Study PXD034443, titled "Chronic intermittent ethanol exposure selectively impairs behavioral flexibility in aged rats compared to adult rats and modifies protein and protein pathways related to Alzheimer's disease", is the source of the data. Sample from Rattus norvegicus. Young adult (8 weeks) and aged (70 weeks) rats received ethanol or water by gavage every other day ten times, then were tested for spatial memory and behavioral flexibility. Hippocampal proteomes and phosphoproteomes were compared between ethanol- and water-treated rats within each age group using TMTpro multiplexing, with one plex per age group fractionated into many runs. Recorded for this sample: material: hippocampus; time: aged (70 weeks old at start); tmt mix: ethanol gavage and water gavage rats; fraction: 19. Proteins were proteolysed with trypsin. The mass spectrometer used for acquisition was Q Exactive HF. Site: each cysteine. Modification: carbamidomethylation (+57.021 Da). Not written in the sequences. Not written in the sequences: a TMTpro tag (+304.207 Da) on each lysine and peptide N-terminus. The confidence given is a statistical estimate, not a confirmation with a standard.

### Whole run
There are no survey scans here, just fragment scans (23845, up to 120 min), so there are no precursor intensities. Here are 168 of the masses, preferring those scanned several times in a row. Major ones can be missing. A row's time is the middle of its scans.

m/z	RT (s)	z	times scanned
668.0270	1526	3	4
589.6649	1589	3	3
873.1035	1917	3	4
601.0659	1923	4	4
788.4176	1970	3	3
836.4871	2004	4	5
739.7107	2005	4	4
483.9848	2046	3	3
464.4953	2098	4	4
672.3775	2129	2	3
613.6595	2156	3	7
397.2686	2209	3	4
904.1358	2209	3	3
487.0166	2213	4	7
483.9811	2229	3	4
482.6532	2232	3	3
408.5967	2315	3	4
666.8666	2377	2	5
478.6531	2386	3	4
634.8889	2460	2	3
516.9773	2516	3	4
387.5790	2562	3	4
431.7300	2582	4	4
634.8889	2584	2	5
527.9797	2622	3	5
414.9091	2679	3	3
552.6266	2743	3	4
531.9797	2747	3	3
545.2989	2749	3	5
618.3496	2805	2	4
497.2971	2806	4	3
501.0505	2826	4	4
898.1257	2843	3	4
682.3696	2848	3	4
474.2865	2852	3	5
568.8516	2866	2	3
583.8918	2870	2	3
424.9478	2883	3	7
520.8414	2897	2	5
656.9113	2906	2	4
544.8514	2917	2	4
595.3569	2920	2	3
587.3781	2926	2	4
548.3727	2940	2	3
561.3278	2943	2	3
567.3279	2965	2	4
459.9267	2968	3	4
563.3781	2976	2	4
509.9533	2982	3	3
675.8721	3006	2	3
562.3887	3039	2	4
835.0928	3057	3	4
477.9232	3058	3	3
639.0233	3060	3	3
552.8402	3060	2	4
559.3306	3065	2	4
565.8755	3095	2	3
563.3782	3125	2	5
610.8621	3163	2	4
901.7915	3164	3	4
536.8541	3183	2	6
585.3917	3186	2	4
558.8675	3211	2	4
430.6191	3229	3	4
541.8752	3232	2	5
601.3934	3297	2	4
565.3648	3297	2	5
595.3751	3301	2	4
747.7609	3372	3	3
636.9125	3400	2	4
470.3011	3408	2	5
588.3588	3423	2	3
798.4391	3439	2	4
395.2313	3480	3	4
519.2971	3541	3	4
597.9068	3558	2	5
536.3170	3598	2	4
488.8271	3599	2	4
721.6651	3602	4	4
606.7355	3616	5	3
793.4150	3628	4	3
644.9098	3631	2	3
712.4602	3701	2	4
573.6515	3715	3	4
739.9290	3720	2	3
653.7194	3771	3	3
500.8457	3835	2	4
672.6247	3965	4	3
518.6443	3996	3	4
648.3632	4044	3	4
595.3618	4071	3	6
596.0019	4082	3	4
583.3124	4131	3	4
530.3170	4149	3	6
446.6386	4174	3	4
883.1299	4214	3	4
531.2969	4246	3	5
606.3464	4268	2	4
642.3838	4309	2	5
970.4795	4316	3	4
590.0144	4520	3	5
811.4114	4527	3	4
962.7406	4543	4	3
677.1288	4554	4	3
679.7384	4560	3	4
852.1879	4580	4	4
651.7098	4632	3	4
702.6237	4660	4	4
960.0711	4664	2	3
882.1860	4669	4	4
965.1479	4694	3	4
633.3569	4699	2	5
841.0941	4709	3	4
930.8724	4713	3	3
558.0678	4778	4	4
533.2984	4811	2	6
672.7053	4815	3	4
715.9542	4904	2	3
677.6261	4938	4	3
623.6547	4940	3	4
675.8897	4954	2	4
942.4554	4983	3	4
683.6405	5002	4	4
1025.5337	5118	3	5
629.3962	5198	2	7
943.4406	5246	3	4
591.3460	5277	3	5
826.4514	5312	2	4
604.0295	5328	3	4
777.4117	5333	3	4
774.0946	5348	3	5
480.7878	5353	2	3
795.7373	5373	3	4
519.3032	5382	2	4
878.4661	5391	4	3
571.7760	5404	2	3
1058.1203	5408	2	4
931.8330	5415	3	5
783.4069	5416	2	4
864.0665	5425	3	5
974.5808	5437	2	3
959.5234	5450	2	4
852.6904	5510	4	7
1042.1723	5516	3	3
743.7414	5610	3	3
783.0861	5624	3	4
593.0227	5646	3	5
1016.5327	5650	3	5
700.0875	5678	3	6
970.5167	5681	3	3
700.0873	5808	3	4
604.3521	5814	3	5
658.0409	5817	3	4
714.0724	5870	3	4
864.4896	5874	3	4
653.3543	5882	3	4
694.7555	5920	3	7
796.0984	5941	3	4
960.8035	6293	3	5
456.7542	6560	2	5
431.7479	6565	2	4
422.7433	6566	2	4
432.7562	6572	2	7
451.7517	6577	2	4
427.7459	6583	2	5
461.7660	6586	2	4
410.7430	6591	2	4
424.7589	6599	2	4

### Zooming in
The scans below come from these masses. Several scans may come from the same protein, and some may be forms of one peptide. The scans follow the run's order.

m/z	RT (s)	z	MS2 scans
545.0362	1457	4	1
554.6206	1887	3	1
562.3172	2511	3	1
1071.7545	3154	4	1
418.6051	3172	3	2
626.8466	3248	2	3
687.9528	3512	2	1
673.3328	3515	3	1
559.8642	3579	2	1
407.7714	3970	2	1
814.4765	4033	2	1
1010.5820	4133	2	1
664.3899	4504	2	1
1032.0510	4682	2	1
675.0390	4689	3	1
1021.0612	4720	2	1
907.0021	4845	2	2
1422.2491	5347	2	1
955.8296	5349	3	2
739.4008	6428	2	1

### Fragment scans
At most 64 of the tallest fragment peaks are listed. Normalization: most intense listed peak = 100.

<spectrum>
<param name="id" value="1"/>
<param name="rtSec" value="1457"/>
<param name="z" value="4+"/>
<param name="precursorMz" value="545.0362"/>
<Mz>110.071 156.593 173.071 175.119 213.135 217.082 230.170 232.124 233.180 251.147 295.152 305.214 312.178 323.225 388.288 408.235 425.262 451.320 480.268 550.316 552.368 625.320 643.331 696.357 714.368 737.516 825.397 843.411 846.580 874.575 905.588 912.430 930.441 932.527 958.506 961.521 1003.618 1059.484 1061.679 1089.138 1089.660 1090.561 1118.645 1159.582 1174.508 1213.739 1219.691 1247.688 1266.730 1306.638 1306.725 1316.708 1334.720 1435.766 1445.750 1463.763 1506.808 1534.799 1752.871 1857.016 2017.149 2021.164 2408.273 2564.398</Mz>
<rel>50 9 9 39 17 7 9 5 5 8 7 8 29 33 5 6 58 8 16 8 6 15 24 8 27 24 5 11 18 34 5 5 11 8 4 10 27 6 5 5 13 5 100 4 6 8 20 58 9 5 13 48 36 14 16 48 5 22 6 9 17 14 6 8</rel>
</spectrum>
Peptide matches: {"KHEDESEAW[Dioxidation]LHR": "90%"}
Protein: A-type potassium channel modulatory protein DPP6 (Dpp6, P46101)
Fragment assignments: 175.119 [y(1)] | 312.178 [y(2)] | 156.593 [y(2)++] | 425.262 [y(3)] | 213.135 [y(3)++] | 643.331 [y(4)] | 714.368 [y(5)] | 843.411 [y(6)] | 930.441 [y(7)] | 1059.484 [y(8)] | 1174.508 [y(9)] | 737.516 [b(1)] | 874.575 [b(2)] | 1003.618 [b(3)] | 1118.645 [b(4)] | 1247.688 [b(5)] | 1334.720 [b(6)] | 1463.763 [b(7)] | 1534.799 [b(8)] | 1752.871 [b(9)] | 295.152 [y(2)-NH3] | 408.235 [y(3)-NH3] | 625.320 [y(4)-H2O] | 825.397 [y(6)-H2O] | 912.430 [y(7)-H2O] | 1316.708 [b(6)-H2O] | 1445.750 [b(7)-H2O] | 846.580 [a(2)] | 1219.691 [a(5)] | 1306.725 [a(6)] | 1435.766 [a(7)] | 1506.808 [a(8)] | 217.082 [int(ES)] | 110.071 [immonium H] | 305.214 [whole tag]

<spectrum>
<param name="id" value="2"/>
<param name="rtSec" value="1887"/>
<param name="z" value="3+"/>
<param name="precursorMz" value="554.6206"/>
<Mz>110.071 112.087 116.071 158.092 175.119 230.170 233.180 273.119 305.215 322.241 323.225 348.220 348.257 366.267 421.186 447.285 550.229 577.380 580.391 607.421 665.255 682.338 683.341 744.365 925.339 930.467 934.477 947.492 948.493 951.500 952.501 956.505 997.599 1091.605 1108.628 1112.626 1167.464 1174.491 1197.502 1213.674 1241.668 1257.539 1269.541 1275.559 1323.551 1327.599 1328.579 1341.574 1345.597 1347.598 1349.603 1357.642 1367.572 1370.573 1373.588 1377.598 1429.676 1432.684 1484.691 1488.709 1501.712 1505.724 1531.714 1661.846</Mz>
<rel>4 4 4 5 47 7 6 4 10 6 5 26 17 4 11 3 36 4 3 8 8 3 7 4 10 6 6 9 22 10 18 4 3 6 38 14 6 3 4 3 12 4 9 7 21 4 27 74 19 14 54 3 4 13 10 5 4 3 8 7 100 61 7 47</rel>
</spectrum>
Peptide matches: {"KMEDEMDR": "99%"}
Protein: Vacuolar protein sorting-associated protein 51 homolog (Vps51, A6HZC7)
Fragment assignments: 175.119 [y(1)] | 421.186 [y(3)] | 550.229 [y(4)] | 665.255 [y(5)] | 925.339 [y(7)] | 997.599 [b(3)] | 1112.626 [b(4)] | 1241.668 [b(5)] | 744.365 [b(7)++] | 158.092 [y(1)-NH3] | 273.119 [y(2)-NH3] | 1213.674 [a(5)] | 1661.846 [precursor] | 112.087 [immonium R-NH3] | 305.215 [whole tag]

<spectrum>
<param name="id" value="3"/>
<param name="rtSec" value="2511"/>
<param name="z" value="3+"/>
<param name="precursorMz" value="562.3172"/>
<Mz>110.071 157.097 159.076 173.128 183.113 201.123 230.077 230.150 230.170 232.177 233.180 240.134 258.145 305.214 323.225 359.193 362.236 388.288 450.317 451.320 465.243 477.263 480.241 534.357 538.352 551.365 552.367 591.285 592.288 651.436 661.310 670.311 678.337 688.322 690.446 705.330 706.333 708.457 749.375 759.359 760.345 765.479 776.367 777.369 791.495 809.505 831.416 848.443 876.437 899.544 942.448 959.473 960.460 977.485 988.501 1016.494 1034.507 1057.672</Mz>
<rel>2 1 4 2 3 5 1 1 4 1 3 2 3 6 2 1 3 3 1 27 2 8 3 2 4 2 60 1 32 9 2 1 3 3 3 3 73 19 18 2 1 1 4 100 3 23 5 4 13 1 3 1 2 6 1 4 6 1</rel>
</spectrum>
Peptide matches: {"GDDNAVTGVTK": "99%"}
Protein: Gamma-aminobutyric acid receptor subunit beta-2 (Gabrb2, P63138)
Fragment assignments: 451.320 [y(1)] | 552.367 [y(2)] | 651.436 [y(3)] | 708.457 [y(4)] | 809.505 [y(5)] | 362.236 [b(1)] | 477.263 [b(2)] | 592.288 [b(3)] | 706.333 [b(4)] | 777.369 [b(5)] | 876.437 [b(6)] | 977.485 [b(7)] | 1034.507 [b(8)] | 534.357 [y(2)-H2O] | 690.446 [y(4)-H2O] | 791.495 [y(5)-H2O] | 688.322 [b(4)-H2O] | 759.359 [b(5)-H2O] | 760.345 [b(5)-NH3] | 959.473 [b(7)-H2O] | 960.460 [b(7)-NH3] | 1016.494 [b(8)-H2O] | 678.337 [a(4)] | 749.375 [a(5)] | 848.443 [a(6)] | 157.097 [int(GV)] | 159.076 [int(TG)] | 173.128 [int(VT-CO)] | 183.113 [int(VT-H2O)] | 201.123 [int(VT)] | 230.077 [int(DN)] | 240.134 [int(VTG-H2O)] | 258.145 [int(VTG)] | 359.193 [int(TGVT)] | 305.214 [whole tag]

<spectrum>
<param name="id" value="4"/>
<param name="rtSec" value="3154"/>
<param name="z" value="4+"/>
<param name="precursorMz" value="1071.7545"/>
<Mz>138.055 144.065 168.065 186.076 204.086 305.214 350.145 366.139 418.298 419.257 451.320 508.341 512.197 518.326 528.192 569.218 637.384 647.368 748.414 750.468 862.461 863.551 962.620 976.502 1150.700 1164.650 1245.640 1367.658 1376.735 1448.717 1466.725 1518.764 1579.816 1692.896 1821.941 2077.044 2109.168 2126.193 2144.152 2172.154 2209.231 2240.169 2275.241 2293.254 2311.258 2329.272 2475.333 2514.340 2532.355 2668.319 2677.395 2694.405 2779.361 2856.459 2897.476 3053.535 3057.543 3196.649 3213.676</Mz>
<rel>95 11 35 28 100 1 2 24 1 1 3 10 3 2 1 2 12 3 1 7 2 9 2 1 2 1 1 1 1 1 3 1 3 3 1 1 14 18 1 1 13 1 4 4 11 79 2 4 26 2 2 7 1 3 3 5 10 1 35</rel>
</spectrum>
Peptide matches: {"NVETNNSTVLIEGK, glycosylated (about 2158 Da of glycan, composition uncertain)": "90%"}
Protein: A-type potassium channel modulatory protein DPP6 (Dpp6, P46101)
Fragment assignments: 451.320 [y(1)] | 508.341 [y(2)] | 637.384 [y(3)] | 750.468 [y(4)] | 863.551 [y(5)] | 962.620 [y(6)] | 1150.700 [y(8)] | 419.257 [b(1)] | 518.326 [b(2)] | 647.368 [b(3)] | 748.414 [b(4)] | 862.461 [b(5)] | 976.502 [b(6)] | 1376.735 [b(10)] | 1245.640 [b(9)-H2O] | 138.055 [HexNAc fragment oxonium] | 144.065 [HexNAc fragment oxonium] | 168.065 [HexNAc-2H2O oxonium] | 186.076 [HexNAc-H2O oxonium] | 204.086 [HexNAc oxonium] | 366.139 [HexHexNAc oxonium] | 528.192 [Hex2HexNAc oxonium] | 2126.193 [Y0] | 2329.272 [Y1] | 2532.355 [Y2] | 2694.405 [Y3] | 2856.459 [Y4] | 305.214 [whole tag]

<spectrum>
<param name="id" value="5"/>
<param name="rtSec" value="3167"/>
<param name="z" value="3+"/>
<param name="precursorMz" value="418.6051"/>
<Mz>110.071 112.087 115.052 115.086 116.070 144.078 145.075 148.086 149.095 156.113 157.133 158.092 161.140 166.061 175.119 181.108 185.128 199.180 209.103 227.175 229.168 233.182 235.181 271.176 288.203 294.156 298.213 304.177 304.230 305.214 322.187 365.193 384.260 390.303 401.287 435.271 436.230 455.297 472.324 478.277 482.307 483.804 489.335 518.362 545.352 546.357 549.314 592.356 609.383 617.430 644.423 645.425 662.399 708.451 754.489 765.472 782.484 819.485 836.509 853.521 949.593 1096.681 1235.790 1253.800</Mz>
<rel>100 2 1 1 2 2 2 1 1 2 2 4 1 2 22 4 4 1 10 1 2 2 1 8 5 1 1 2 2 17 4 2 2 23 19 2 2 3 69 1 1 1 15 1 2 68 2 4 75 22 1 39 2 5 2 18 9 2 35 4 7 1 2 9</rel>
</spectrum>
Peptide matches: {"LAGVHALLR": "99%"}
Protein: Vacuolar protein sorting-associated protein 51 homolog (Vps51, A6HZC7)
Fragment assignments: 175.119 [y(1)] | 288.203 [y(2)] | 401.287 [y(3)] | 472.324 [y(4)] | 609.383 [y(5)] | 708.451 [y(6)] | 765.472 [y(7)] | 836.509 [y(8)] | 489.335 [b(2)] | 546.357 [b(3)] | 645.425 [b(4)] | 782.484 [b(5)] | 853.521 [b(6)] | 483.804 [b(7)++] | 158.092 [y(1)-NH3] | 271.176 [y(2)-NH3] | 384.260 [y(3)-NH3] | 455.297 [y(4)-NH3] | 592.356 [y(5)-NH3] | 819.485 [y(8)-NH3] | 390.303 [a(1)] | 518.362 [a(3)] | 617.430 [a(4)] | 754.489 [a(5)] | 1253.800 [precursor] | 157.133 [int(AL-CO)] | 181.108 [int(HA-CO)] | 185.128 [int(AL)] | 199.180 [int(LL-CO)] | 209.103 [int(HA)] | 227.175 [int(LL)] | 294.156 [int(GVH)] | 298.213 [int(ALL)] | 322.187 [int(HAL)] | 365.193 [int(AGVH)] | 435.271 [int(HALL)] | 110.071 [immonium H] | 112.087 [immonium R-NH3] | 305.214 [whole tag]

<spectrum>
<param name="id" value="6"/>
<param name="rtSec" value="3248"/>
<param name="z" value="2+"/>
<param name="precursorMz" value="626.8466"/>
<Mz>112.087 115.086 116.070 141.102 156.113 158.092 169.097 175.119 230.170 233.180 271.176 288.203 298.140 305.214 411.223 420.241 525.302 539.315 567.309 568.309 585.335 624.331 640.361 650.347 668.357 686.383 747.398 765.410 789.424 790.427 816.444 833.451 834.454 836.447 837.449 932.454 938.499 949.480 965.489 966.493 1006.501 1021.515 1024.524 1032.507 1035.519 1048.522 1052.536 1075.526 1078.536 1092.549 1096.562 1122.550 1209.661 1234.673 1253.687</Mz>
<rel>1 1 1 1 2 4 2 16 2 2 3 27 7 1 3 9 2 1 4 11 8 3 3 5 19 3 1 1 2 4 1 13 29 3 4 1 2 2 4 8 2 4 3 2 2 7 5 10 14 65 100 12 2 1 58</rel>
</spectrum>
Peptide matches: {"DFTPAELR": "99%"}
Protein: Membrane-associated progesterone receptor component 1 (Pgrmc1, P70580)
Fragment assignments: 175.119 [y(1)] | 288.203 [y(2)] | 585.335 [y(5)] | 686.383 [y(6)] | 833.451 [y(7)] | 420.241 [b(1)] | 567.309 [b(2)] | 668.357 [b(3)] | 765.410 [b(4)] | 836.447 [b(5)] | 965.489 [b(6)] | 158.092 [y(1)-NH3] | 271.176 [y(2)-NH3] | 568.309 [y(5)-NH3] | 650.347 [b(3)-H2O] | 747.398 [b(4)-H2O] | 539.315 [a(2)] | 640.361 [a(3)] | 298.140 [int(PAE)] | 411.223 [int(PAEL)] | 112.087 [immonium R-NH3] | 305.214 [whole tag]

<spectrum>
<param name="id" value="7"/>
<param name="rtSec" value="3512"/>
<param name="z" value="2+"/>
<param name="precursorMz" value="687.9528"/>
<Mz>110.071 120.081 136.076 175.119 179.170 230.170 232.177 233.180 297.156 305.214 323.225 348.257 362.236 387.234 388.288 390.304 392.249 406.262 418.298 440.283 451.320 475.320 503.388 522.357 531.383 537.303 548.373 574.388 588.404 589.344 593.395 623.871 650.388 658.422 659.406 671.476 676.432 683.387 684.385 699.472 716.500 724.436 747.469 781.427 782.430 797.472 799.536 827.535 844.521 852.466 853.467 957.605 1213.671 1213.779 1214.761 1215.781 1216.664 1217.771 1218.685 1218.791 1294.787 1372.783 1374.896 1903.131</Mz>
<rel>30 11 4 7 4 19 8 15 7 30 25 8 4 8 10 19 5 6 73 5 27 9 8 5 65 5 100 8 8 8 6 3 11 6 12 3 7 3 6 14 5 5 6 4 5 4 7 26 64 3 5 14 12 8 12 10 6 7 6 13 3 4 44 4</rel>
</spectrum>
Peptide matches: {"LLPAQPK": "99%"}
Protein: WD repeat-containing protein 43 (Wdr43, G3V920)
Fragment assignments: 451.320 [y(1)] | 548.373 [y(2)] | 676.432 [y(3)] | 747.469 [y(4)] | 844.521 [y(5)] | 957.605 [y(6)] | 418.298 [b(1)] | 531.383 [b(2)] | 699.472 [b(4)] | 827.535 [b(5)] | 658.422 [y(3)-H2O] | 659.406 [y(3)-NH3] | 390.304 [a(1)] | 503.388 [a(2)] | 671.476 [a(4)] | 799.536 [a(5)] | 1374.896 [precursor] | 297.156 [int(PAQ)] | 305.214 [whole tag]

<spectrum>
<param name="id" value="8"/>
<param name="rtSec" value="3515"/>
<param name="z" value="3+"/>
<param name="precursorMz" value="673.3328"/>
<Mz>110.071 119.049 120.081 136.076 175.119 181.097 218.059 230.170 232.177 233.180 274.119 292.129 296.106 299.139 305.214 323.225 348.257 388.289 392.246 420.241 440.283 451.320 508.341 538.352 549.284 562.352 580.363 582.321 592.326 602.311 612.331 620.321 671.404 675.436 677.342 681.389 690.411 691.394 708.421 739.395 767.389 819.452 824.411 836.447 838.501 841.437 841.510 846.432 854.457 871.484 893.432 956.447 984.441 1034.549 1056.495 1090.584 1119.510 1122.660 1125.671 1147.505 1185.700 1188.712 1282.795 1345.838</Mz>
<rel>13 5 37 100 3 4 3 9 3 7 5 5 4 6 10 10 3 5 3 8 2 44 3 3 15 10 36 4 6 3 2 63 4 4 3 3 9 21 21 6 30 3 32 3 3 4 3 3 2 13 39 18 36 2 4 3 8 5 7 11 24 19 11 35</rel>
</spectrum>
Peptide matches: {"DEAFGCYYQEK": "99%"}
Protein: Signal transducer and activator of transcription (Stat2, Q5XI26)
Fragment assignments: 451.320 [y(1)] | 580.363 [y(2)] | 708.421 [y(3)] | 871.484 [y(4)] | 1034.549 [y(5)] | 420.241 [b(1)] | 549.284 [b(2)] | 620.321 [b(3)] | 767.389 [b(4)] | 824.411 [b(5)] | 984.441 [b(6)] | 1147.505 [b(7)] | 562.352 [y(2)-H2O] | 690.411 [y(3)-H2O] | 691.394 [y(3)-NH3] | 854.457 [y(4)-NH3] | 602.311 [b(3)-H2O] | 392.246 [a(1)] | 592.326 [a(3)] | 739.395 [a(4)] | 956.447 [a(6)] | 1119.510 [a(7)] | 218.059 [int(GC)] | 292.129 [int(YQ)] | 120.081 [immonium F] | 136.076 [immonium Y] | 305.214 [whole tag]
Apparently also in the isolation window: SLGLYGK (2+, m/z 673.42): 508.341 [y(2)] | 671.404 [y(3)] | 675.436 [b(4)] | 838.501 [b(5)] | 841.510 [y(5)]

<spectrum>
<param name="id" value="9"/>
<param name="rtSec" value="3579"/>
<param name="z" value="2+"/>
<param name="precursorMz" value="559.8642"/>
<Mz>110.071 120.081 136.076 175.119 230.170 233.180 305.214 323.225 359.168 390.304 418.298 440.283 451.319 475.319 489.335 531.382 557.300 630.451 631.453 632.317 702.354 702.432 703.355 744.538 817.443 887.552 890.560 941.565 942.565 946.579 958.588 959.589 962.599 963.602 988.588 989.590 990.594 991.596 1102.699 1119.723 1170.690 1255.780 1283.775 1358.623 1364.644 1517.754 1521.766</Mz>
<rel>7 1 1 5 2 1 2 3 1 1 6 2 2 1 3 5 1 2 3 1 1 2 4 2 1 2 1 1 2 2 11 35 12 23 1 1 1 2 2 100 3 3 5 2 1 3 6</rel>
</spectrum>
Peptide matches: {"LIVISNR": "90%"}
Protein: Signal transducer and activator of transcription (Stat2, Q5XI26)
Fragment assignments: 175.119 [y(1)] | 418.298 [b(1)] | 531.382 [b(2)] | 630.451 [b(3)] | 359.168 [y(3)-NH3] | 390.304 [a(1)] | 305.214 [whole tag]

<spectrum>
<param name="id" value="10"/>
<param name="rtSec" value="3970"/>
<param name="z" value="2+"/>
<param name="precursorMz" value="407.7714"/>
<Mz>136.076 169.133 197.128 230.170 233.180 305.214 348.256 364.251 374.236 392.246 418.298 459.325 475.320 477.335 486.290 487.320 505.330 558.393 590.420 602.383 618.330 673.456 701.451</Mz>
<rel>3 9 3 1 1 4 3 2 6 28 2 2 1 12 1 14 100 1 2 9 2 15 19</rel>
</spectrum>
Peptide matches: not identified

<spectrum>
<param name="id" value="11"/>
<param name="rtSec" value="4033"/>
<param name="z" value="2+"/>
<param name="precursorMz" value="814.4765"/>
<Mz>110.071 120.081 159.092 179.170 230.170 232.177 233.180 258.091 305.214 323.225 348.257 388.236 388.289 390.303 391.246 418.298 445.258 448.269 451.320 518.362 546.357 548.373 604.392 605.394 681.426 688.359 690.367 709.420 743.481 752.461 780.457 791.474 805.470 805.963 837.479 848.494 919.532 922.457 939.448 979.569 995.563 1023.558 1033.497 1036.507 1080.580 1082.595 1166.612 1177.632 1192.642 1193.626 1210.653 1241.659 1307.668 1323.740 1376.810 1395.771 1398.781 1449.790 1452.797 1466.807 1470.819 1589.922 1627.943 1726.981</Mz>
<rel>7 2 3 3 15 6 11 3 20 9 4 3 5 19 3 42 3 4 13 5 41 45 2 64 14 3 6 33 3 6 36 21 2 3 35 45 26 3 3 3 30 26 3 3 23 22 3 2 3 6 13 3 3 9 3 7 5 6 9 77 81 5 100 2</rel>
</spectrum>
Peptide matches: {"LQYAGWGPK": "99%"}
Protein: A-type potassium channel modulatory protein DPP6 (Dpp6, P46101)
Fragment assignments: 451.320 [y(1)] | 548.373 [y(2)] | 605.394 [y(3)] | 791.474 [y(4)] | 848.494 [y(5)] | 919.532 [y(6)] | 1082.595 [y(7)] | 1210.653 [y(8)] | 418.298 [b(1)] | 546.357 [b(2)] | 709.420 [b(3)] | 780.457 [b(4)] | 837.479 [b(5)] | 1023.558 [b(6)] | 1080.580 [b(7)] | 1177.632 [b(8)] | 1193.626 [y(8)-NH3] | 390.303 [a(1)] | 518.362 [a(2)] | 681.426 [a(3)] | 752.461 [a(4)] | 995.563 [a(6)] | 805.470 [precursor-H2O++] | 805.963 [precursor-NH3++] | 1627.943 [precursor] | 159.092 [immonium W] | 305.214 [whole tag]

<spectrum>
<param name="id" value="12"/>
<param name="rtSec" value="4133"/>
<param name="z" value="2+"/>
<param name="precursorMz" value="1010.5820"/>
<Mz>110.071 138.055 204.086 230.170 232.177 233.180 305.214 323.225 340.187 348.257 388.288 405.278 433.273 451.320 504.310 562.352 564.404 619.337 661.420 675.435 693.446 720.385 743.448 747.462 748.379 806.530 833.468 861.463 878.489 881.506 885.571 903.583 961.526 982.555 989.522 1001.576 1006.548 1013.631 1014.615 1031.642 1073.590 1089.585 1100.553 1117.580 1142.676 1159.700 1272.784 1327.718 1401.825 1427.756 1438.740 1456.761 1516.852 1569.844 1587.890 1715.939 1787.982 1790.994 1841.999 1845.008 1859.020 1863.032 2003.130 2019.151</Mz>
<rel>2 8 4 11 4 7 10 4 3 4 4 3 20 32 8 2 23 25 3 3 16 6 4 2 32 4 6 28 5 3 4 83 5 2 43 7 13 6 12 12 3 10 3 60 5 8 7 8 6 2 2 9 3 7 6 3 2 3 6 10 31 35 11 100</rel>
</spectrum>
Peptide matches: {"QADELQQPLELK": "99%"}
Protein: Signal transducer and activator of transcription (Stat2, Q5XI26)
Fragment assignments: 451.320 [y(1)] | 564.404 [y(2)] | 693.446 [y(3)] | 806.530 [y(4)] | 903.583 [y(5)] | 1031.642 [y(6)] | 1159.700 [y(7)] | 1272.784 [y(8)] | 1401.825 [y(9)] | 1516.852 [y(10)] | 1587.890 [y(11)] | 433.273 [b(1)] | 504.310 [b(2)] | 619.337 [b(3)] | 748.379 [b(4)] | 861.463 [b(5)] | 989.522 [b(6)] | 1117.580 [b(7)] | 1327.718 [b(9)] | 1456.761 [b(10)] | 1569.844 [b(11)] | 675.435 [y(3)-H2O] | 885.571 [y(5)-H2O] | 1013.631 [y(6)-H2O] | 1014.615 [y(6)-NH3] | 1142.676 [y(7)-NH3] | 1100.553 [b(7)-NH3] | 1438.740 [b(10)-H2O] | 405.278 [a(1)] | 720.385 [a(4)] | 833.468 [a(5)] | 961.526 [a(6)] | 1089.585 [a(7)] | 1001.576 [precursor-H2O++] | 340.187 [int(PLE)] | 305.214 [whole tag]

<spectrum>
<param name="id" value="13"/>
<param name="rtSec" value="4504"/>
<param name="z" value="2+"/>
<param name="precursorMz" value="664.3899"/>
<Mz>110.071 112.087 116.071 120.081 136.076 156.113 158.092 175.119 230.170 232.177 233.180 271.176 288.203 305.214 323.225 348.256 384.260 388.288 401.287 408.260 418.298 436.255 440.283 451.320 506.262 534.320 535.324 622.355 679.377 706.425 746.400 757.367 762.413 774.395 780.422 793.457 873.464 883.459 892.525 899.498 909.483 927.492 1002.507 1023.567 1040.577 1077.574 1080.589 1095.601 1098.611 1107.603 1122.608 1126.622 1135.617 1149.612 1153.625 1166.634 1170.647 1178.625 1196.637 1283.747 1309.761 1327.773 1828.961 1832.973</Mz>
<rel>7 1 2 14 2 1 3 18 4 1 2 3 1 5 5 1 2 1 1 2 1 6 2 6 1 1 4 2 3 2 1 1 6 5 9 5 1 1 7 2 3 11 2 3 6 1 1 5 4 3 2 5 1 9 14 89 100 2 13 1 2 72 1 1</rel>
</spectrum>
Peptide matches: {"MVSGTFLLR": "99%"}
Protein: Signal transducer and activator of transcription (Stat2, Q5XI26)
Fragment assignments: 175.119 [y(1)] | 288.203 [y(2)] | 401.287 [y(3)] | 706.425 [y(6)] | 793.457 [y(7)] | 892.525 [y(8)] | 436.255 [b(1)] | 535.324 [b(2)] | 622.355 [b(3)] | 679.377 [b(4)] | 780.422 [b(5)] | 927.492 [b(6)] | 1040.577 [b(7)] | 158.092 [y(1)-NH3] | 271.176 [y(2)-NH3] | 384.260 [y(3)-NH3] | 762.413 [b(5)-H2O] | 909.483 [b(6)-H2O] | 408.260 [a(1)] | 899.498 [a(6)] | 1327.773 [precursor] | 112.087 [immonium R-NH3] | 120.081 [immonium F] | 305.214 [whole tag]

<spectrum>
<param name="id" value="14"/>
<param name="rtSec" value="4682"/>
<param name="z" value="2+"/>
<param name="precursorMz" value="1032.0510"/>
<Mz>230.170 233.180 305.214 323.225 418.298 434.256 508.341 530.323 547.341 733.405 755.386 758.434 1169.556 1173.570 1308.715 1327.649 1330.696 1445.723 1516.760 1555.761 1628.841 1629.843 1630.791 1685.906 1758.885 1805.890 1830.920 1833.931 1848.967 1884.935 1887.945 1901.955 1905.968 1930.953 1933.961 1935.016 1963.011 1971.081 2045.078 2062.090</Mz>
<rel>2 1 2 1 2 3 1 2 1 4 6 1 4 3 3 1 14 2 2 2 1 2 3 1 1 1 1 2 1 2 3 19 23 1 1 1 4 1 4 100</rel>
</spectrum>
Peptide matches: {"EIADGLCLEVEGK, carrying a sodium ion in place of a proton (+21.982 Da) at an undetermined site": "40%"}
Protein: Translationally-controlled tumor protein (Tpt1, P63029), if the peptide is right
Fragment assignments: 508.341 [y(2)] | 1330.696 [y(9)] | 1445.723 [y(10)] | 1516.760 [y(11)] | 1629.843 [y(12)] | 434.256 [b(1)] | 547.341 [b(2)] | 733.405 [b(4)] | 1327.649 [b(9)] | 1555.761 [b(11)] | 305.214 [whole tag]

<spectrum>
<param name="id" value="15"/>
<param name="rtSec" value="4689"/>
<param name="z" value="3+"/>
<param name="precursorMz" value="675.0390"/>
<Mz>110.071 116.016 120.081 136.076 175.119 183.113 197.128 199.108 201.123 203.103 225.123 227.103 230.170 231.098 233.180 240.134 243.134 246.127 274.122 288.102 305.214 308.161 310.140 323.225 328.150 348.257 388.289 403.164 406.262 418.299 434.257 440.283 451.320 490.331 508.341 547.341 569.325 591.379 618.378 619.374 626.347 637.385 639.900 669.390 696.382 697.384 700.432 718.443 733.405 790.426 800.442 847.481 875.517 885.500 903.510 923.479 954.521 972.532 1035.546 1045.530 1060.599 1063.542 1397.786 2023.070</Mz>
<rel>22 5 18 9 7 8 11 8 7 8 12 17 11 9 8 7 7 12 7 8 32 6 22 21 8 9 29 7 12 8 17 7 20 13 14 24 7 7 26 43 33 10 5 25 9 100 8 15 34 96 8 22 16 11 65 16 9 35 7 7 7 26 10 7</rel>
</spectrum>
Peptide matches: {"EIADGLCLEVE[Dehydrated]GK": "85%"}
Protein: Translationally-controlled tumor protein (Tpt1, P63029)
Fragment assignments: 451.320 [y(1)] | 508.341 [y(2)] | 619.374 [y(3)] | 718.443 [y(4)] | 847.481 [y(5)] | 434.257 [b(1)] | 547.341 [b(2)] | 618.378 [b(3)] | 733.405 [b(4)] | 790.426 [b(5)] | 903.510 [b(6)] | 1063.542 [b(7)] | 490.331 [y(2)-H2O] | 700.432 [y(4)-H2O] | 885.500 [b(6)-H2O] | 1045.530 [b(7)-H2O] | 406.262 [a(1)] | 875.517 [a(6)] | 1035.546 [a(7)] | 403.164 [int(CLE)] | 305.214 [whole tag]

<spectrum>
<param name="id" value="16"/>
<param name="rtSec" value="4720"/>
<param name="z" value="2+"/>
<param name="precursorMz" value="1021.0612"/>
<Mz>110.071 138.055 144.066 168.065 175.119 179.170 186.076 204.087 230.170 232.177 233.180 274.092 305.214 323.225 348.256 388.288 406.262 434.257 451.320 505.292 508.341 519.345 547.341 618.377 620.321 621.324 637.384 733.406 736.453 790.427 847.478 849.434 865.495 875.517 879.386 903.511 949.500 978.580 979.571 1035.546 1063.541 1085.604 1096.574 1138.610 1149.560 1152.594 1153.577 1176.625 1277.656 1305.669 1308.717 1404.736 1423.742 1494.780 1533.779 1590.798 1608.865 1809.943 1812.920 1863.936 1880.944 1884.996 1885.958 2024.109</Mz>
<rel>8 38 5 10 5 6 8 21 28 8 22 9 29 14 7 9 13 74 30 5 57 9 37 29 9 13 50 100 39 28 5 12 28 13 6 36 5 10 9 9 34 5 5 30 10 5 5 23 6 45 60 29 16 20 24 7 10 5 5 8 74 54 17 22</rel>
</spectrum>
Against scan 15, the neutral mass is about 18.01 Da heavier. Shared peaks include that scan's b(2), b(3), b(4), b(5), b(6), b(7), y(1) and y(2). Moved by the same mass: scan 15's y(3) to 637.384, y(4) to 736.453, y(5) to 865.495.
Peptide matches: {"EIADGLCLEVEGK": "99%"}
Protein: Translationally-controlled tumor protein (Tpt1, P63029)
Fragment assignments: 451.320 [y(1)] | 508.341 [y(2)] | 637.384 [y(3)] | 736.453 [y(4)] | 865.495 [y(5)] | 978.580 [y(6)] | 1138.610 [y(7)] | 1308.717 [y(9)] | 1423.742 [y(10)] | 1494.780 [y(11)] | 434.257 [b(1)] | 547.341 [b(2)] | 618.377 [b(3)] | 733.406 [b(4)] | 790.427 [b(5)] | 903.511 [b(6)] | 1063.541 [b(7)] | 1176.625 [b(8)] | 1305.669 [b(9)] | 1404.736 [b(10)] | 1533.779 [b(11)] | 1590.798 [b(12)] | 847.478 [y(5)-H2O] | 406.262 [a(1)] | 519.345 [a(2)] | 875.517 [a(6)] | 1035.546 [a(7)] | 305.214 [whole tag]

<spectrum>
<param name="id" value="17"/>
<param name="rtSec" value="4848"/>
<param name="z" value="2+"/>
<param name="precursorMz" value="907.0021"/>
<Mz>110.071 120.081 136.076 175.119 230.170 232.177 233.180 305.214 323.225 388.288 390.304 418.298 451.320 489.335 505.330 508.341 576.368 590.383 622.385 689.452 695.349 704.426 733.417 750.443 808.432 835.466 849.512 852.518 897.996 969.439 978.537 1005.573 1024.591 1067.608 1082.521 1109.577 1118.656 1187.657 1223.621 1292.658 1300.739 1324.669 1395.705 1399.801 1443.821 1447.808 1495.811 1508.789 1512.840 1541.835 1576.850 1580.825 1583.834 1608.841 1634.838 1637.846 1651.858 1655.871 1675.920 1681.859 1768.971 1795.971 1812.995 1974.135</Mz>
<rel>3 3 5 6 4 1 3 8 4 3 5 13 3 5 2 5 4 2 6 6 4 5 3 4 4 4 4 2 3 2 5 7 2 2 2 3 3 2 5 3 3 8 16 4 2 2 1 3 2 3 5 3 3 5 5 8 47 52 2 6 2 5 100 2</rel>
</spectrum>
Peptide matches: {"LATNMAVITNFSAR": "99%"}
Protein: Vacuolar protein sorting-associated protein 51 homolog (Vps51, A6HZC7)
Fragment assignments: 175.119 [y(1)] | 695.349 [y(6)] | 808.432 [y(7)] | 978.537 [y(9)] | 1109.577 [y(10)] | 1223.621 [y(11)] | 1324.669 [y(12)] | 1395.705 [y(13)] | 418.298 [b(1)] | 489.335 [b(2)] | 590.383 [b(3)] | 704.426 [b(4)] | 835.466 [b(5)] | 1005.573 [b(7)] | 1118.656 [b(8)] | 390.304 [a(1)] | 897.996 [precursor-H2O++] | 1812.995 [precursor] | 120.081 [immonium F] | 305.214 [whole tag]

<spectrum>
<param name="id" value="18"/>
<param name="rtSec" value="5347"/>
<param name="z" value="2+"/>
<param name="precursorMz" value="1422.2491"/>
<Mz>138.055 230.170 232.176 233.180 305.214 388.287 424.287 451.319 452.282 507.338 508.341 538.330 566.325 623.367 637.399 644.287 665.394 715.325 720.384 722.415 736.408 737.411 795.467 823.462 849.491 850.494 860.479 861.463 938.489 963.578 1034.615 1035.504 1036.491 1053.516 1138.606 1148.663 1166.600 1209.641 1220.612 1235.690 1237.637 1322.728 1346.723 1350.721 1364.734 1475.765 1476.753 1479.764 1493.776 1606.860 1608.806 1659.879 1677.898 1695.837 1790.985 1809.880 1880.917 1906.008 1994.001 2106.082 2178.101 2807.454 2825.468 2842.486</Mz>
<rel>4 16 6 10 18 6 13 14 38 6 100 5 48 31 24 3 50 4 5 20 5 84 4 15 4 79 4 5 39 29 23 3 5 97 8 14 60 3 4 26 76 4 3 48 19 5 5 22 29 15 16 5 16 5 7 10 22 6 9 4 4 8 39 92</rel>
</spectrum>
Peptide matches: {"FNVGTDDIAIEESNAIINDGK": "99%"}
Protein: Neurexin-1 (Nrxn1, Q63372)
Fragment assignments: 451.319 [y(1)] | 508.341 [y(2)] | 623.367 [y(3)] | 737.411 [y(4)] | 850.494 [y(5)] | 963.578 [y(6)] | 1034.615 [y(7)] | 1148.663 [y(8)] | 1235.690 [y(9)] | 1364.734 [y(10)] | 1493.776 [y(11)] | 1606.860 [y(12)] | 1677.898 [y(13)] | 1790.985 [y(14)] | 1906.008 [y(15)] | 452.282 [b(1)] | 566.325 [b(2)] | 665.394 [b(3)] | 722.415 [b(4)] | 823.462 [b(5)] | 938.489 [b(6)] | 1053.516 [b(7)] | 1166.600 [b(8)] | 1237.637 [b(9)] | 1350.721 [b(10)] | 1479.764 [b(11)] | 1608.806 [b(12)] | 1695.837 [b(13)] | 1809.880 [b(14)] | 1880.917 [b(15)] | 1994.001 [b(16)] | 720.384 [y(4)-NH3] | 1346.723 [y(10)-H2O] | 1475.765 [y(11)-H2O] | 1476.753 [y(11)-NH3] | 1659.879 [y(13)-H2O] | 1035.504 [b(7)-H2O] | 1036.491 [b(7)-NH3] | 1220.612 [b(9)-NH3] | 424.287 [a(1)] | 538.330 [a(2)] | 637.399 [a(3)] | 795.467 [a(5)] | 1138.606 [a(8)] | 1209.641 [a(9)] | 1322.728 [a(10)] | 305.214 [whole tag]

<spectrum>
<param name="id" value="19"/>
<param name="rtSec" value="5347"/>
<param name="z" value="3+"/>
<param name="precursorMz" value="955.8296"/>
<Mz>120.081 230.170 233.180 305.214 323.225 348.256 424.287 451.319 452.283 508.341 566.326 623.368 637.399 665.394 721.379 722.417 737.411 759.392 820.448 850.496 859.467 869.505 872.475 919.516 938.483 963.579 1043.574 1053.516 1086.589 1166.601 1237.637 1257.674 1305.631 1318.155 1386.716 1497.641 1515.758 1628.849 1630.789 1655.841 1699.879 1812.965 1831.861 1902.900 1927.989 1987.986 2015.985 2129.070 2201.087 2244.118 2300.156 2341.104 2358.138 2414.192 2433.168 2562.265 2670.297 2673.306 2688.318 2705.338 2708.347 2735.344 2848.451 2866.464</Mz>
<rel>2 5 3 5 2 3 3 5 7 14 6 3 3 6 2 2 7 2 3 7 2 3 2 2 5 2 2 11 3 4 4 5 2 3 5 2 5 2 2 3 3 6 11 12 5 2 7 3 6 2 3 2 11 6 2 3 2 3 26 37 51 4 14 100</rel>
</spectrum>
Relative to scan 18, the neutral mass is about 21.98 Da heavier. Shared peaks include that scan's b(8), b(9), y(1), y(2), y(3), y(4), y(5) and y(6). Shifted by that mass: scan 18's b(12) to 1630.789, b(14) to 1831.861, b(15) to 1902.900, b(16) to 2015.985, y(10) to 1386.716.
Peptide matches: {"FNVGTDDIAIEESNAIINDGK with a sodium ion in place of a proton (+21.982 Da) (unlocalised)": "90%"}
Protein: Neurexin-1 (Nrxn1, Q63372)
Fragment assignments: 451.319 [y(1)] | 508.341 [y(2)] | 623.368 [y(3)] | 737.411 [y(4)] | 850.496 [y(5)] | 963.579 [y(6)] | 1386.716 [y(10)] | 1515.758 [y(11)] | 1628.849 [y(12)] | 1699.879 [y(13)] | 1812.965 [y(14)] | 1927.989 [y(15)] | 2201.087 [y(18)] | 2300.156 [y(19)] | 2414.192 [y(20)] | 452.283 [b(1)] | 566.326 [b(2)] | 665.394 [b(3)] | 722.417 [b(4)] | 938.483 [b(6)] | 1053.516 [b(7)] | 1166.601 [b(8)] | 1237.637 [b(9)] | 1630.789 [b(12)] | 1831.861 [b(14)] | 1902.900 [b(15)] | 2015.985 [b(16)] | 2129.070 [b(17)] | 2358.138 [b(19)] | 2341.104 [b(19)-NH3] | 424.287 [a(1)] | 637.399 [a(3)] | 1987.986 [a(16)] | 120.081 [immonium F] | 305.214 [whole tag]

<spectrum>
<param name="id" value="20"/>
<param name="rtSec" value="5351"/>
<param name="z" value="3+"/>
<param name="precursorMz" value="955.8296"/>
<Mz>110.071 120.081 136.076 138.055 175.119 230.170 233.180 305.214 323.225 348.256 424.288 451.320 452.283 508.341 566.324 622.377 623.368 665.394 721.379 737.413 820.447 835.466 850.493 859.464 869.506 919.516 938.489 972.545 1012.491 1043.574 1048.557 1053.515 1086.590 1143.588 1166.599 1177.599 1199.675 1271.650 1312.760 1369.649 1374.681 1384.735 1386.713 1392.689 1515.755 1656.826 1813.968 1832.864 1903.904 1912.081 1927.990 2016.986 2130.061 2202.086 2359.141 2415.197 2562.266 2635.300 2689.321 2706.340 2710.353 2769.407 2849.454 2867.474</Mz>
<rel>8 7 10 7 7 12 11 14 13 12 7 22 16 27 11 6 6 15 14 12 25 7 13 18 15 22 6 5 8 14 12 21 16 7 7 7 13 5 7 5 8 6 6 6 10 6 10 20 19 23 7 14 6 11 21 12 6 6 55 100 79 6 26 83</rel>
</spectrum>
The same precursor as scan 19 and at about the same time. Shared peaks include that scan's y(1), y(2), y(3), y(4), y(5), y(10), y(11) and y(15).
Peptide matches: {"FNVGTDDIAIEESNAIINDGK and a sodium ion in place of a proton (+21.982 Da), position not fixed by the fragments": "90%"}
Protein: Neurexin-1 (Nrxn1, Q63372)
Fragment assignments: 451.320 [y(1)] | 508.341 [y(2)] | 623.368 [y(3)] | 737.413 [y(4)] | 850.493 [y(5)] | 1386.713 [y(10)] | 1515.755 [y(11)] | 1927.990 [y(15)] | 452.283 [b(1)] | 566.324 [b(2)] | 665.394 [b(3)] | 938.489 [b(6)] | 1053.515 [b(7)] | 1166.599 [b(8)] | 424.288 [a(1)] | 120.081 [immonium F] | 305.214 [whole tag]

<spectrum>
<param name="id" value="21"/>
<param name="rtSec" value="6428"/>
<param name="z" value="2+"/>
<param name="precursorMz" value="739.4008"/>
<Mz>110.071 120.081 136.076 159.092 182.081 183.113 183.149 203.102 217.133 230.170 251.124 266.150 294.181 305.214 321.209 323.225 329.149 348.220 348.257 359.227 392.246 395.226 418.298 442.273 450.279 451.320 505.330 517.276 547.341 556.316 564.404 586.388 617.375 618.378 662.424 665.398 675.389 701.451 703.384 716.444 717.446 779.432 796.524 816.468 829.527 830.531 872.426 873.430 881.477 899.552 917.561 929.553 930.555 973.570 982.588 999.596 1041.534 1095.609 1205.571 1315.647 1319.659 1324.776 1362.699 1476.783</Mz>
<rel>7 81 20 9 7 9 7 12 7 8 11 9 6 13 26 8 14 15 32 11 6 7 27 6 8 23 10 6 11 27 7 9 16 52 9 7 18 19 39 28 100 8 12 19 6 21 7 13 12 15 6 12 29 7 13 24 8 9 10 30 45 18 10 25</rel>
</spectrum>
Peptide matches: {"LEAVLSTMFY": "99%"}
Protein: Dystrobrevin, alpha (Dtna, A0A8I6AQU5)
Fragment assignments: 182.081 [y(1)] | 329.149 [y(2)] | 418.298 [b(1)] | 547.341 [b(2)] | 618.378 [b(3)] | 717.446 [b(4)] | 830.531 [b(5)] | 917.561 [b(6)] | 899.552 [b(6)-H2O] | 120.081 [immonium F] | 136.076 [immonium Y] | 305.214 [whole tag]

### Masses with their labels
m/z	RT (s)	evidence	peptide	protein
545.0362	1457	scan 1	KHEDESEAW[Dioxidation]LHR	Dpp6
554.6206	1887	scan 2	KMEDEMDR	Vps51
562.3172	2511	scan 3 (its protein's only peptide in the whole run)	GDDNAVTGVTK	Gabrb2 (rests on one peptide)
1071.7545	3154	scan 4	NVETNNSTVLIEGK, glycosylated (about 2158 Da of glycan, composition uncertain)	Dpp6
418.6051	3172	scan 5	LAGVHALLR	Vps51
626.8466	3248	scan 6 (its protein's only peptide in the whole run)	DFTPAELR	Pgrmc1 (rests on one peptide)
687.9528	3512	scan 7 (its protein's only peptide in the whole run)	LLPAQPK	Wdr43 (rests on one peptide)
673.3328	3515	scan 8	DEAFGCYYQEK	Stat2
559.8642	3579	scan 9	LIVISNR	Stat2
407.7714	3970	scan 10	unlabelled	-
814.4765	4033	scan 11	LQYAGWGPK	Dpp6
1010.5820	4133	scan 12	QADELQQPLELK	Stat2
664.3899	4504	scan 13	MVSGTFLLR	Stat2
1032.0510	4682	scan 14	EIADGLCLEVEGK and a sodium ion in place of a proton (+21.982 Da), position not fixed by the fragments (only a guess)	Tpt1, if the peptide is right
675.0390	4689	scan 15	EIADGLCLEVE[Dehydrated]GK	Tpt1
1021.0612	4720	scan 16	EIADGLCLEVEGK	Tpt1
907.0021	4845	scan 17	LATNMAVITNFSAR	Vps51
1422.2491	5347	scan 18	FNVGTDDIAIEESNAIINDGK	Nrxn1
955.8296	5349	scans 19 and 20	FNVGTDDIAIEESNAIINDGK and a sodium ion in place of a proton (+21.982 Da), position not fixed by the fragments	Nrxn1
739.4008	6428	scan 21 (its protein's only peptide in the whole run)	LEAVLSTMFY	Dtna (rests on one peptide)

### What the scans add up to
- Scans 1, 4 and 11: 3 peptides of A-type potassium channel modulatory protein DPP6 (Dpp6, P46101). These scans cover residues 163-176, 236-244 and 415-426 of its 859 residues.
- Scans 2, 5 and 17: 3 peptides of Vacuolar protein sorting-associated protein 51 homolog (Vps51, A6HZC7). These scans cover residues 131-152 and 167-175 of its 782 residues.
- Scans 8, 9, 12 and 13: 4 peptides of Signal transducer and activator of transcription (Stat2, Q5XI26). These scans cover residues 593-601, 671-681 and 695-713 of its 842 residues.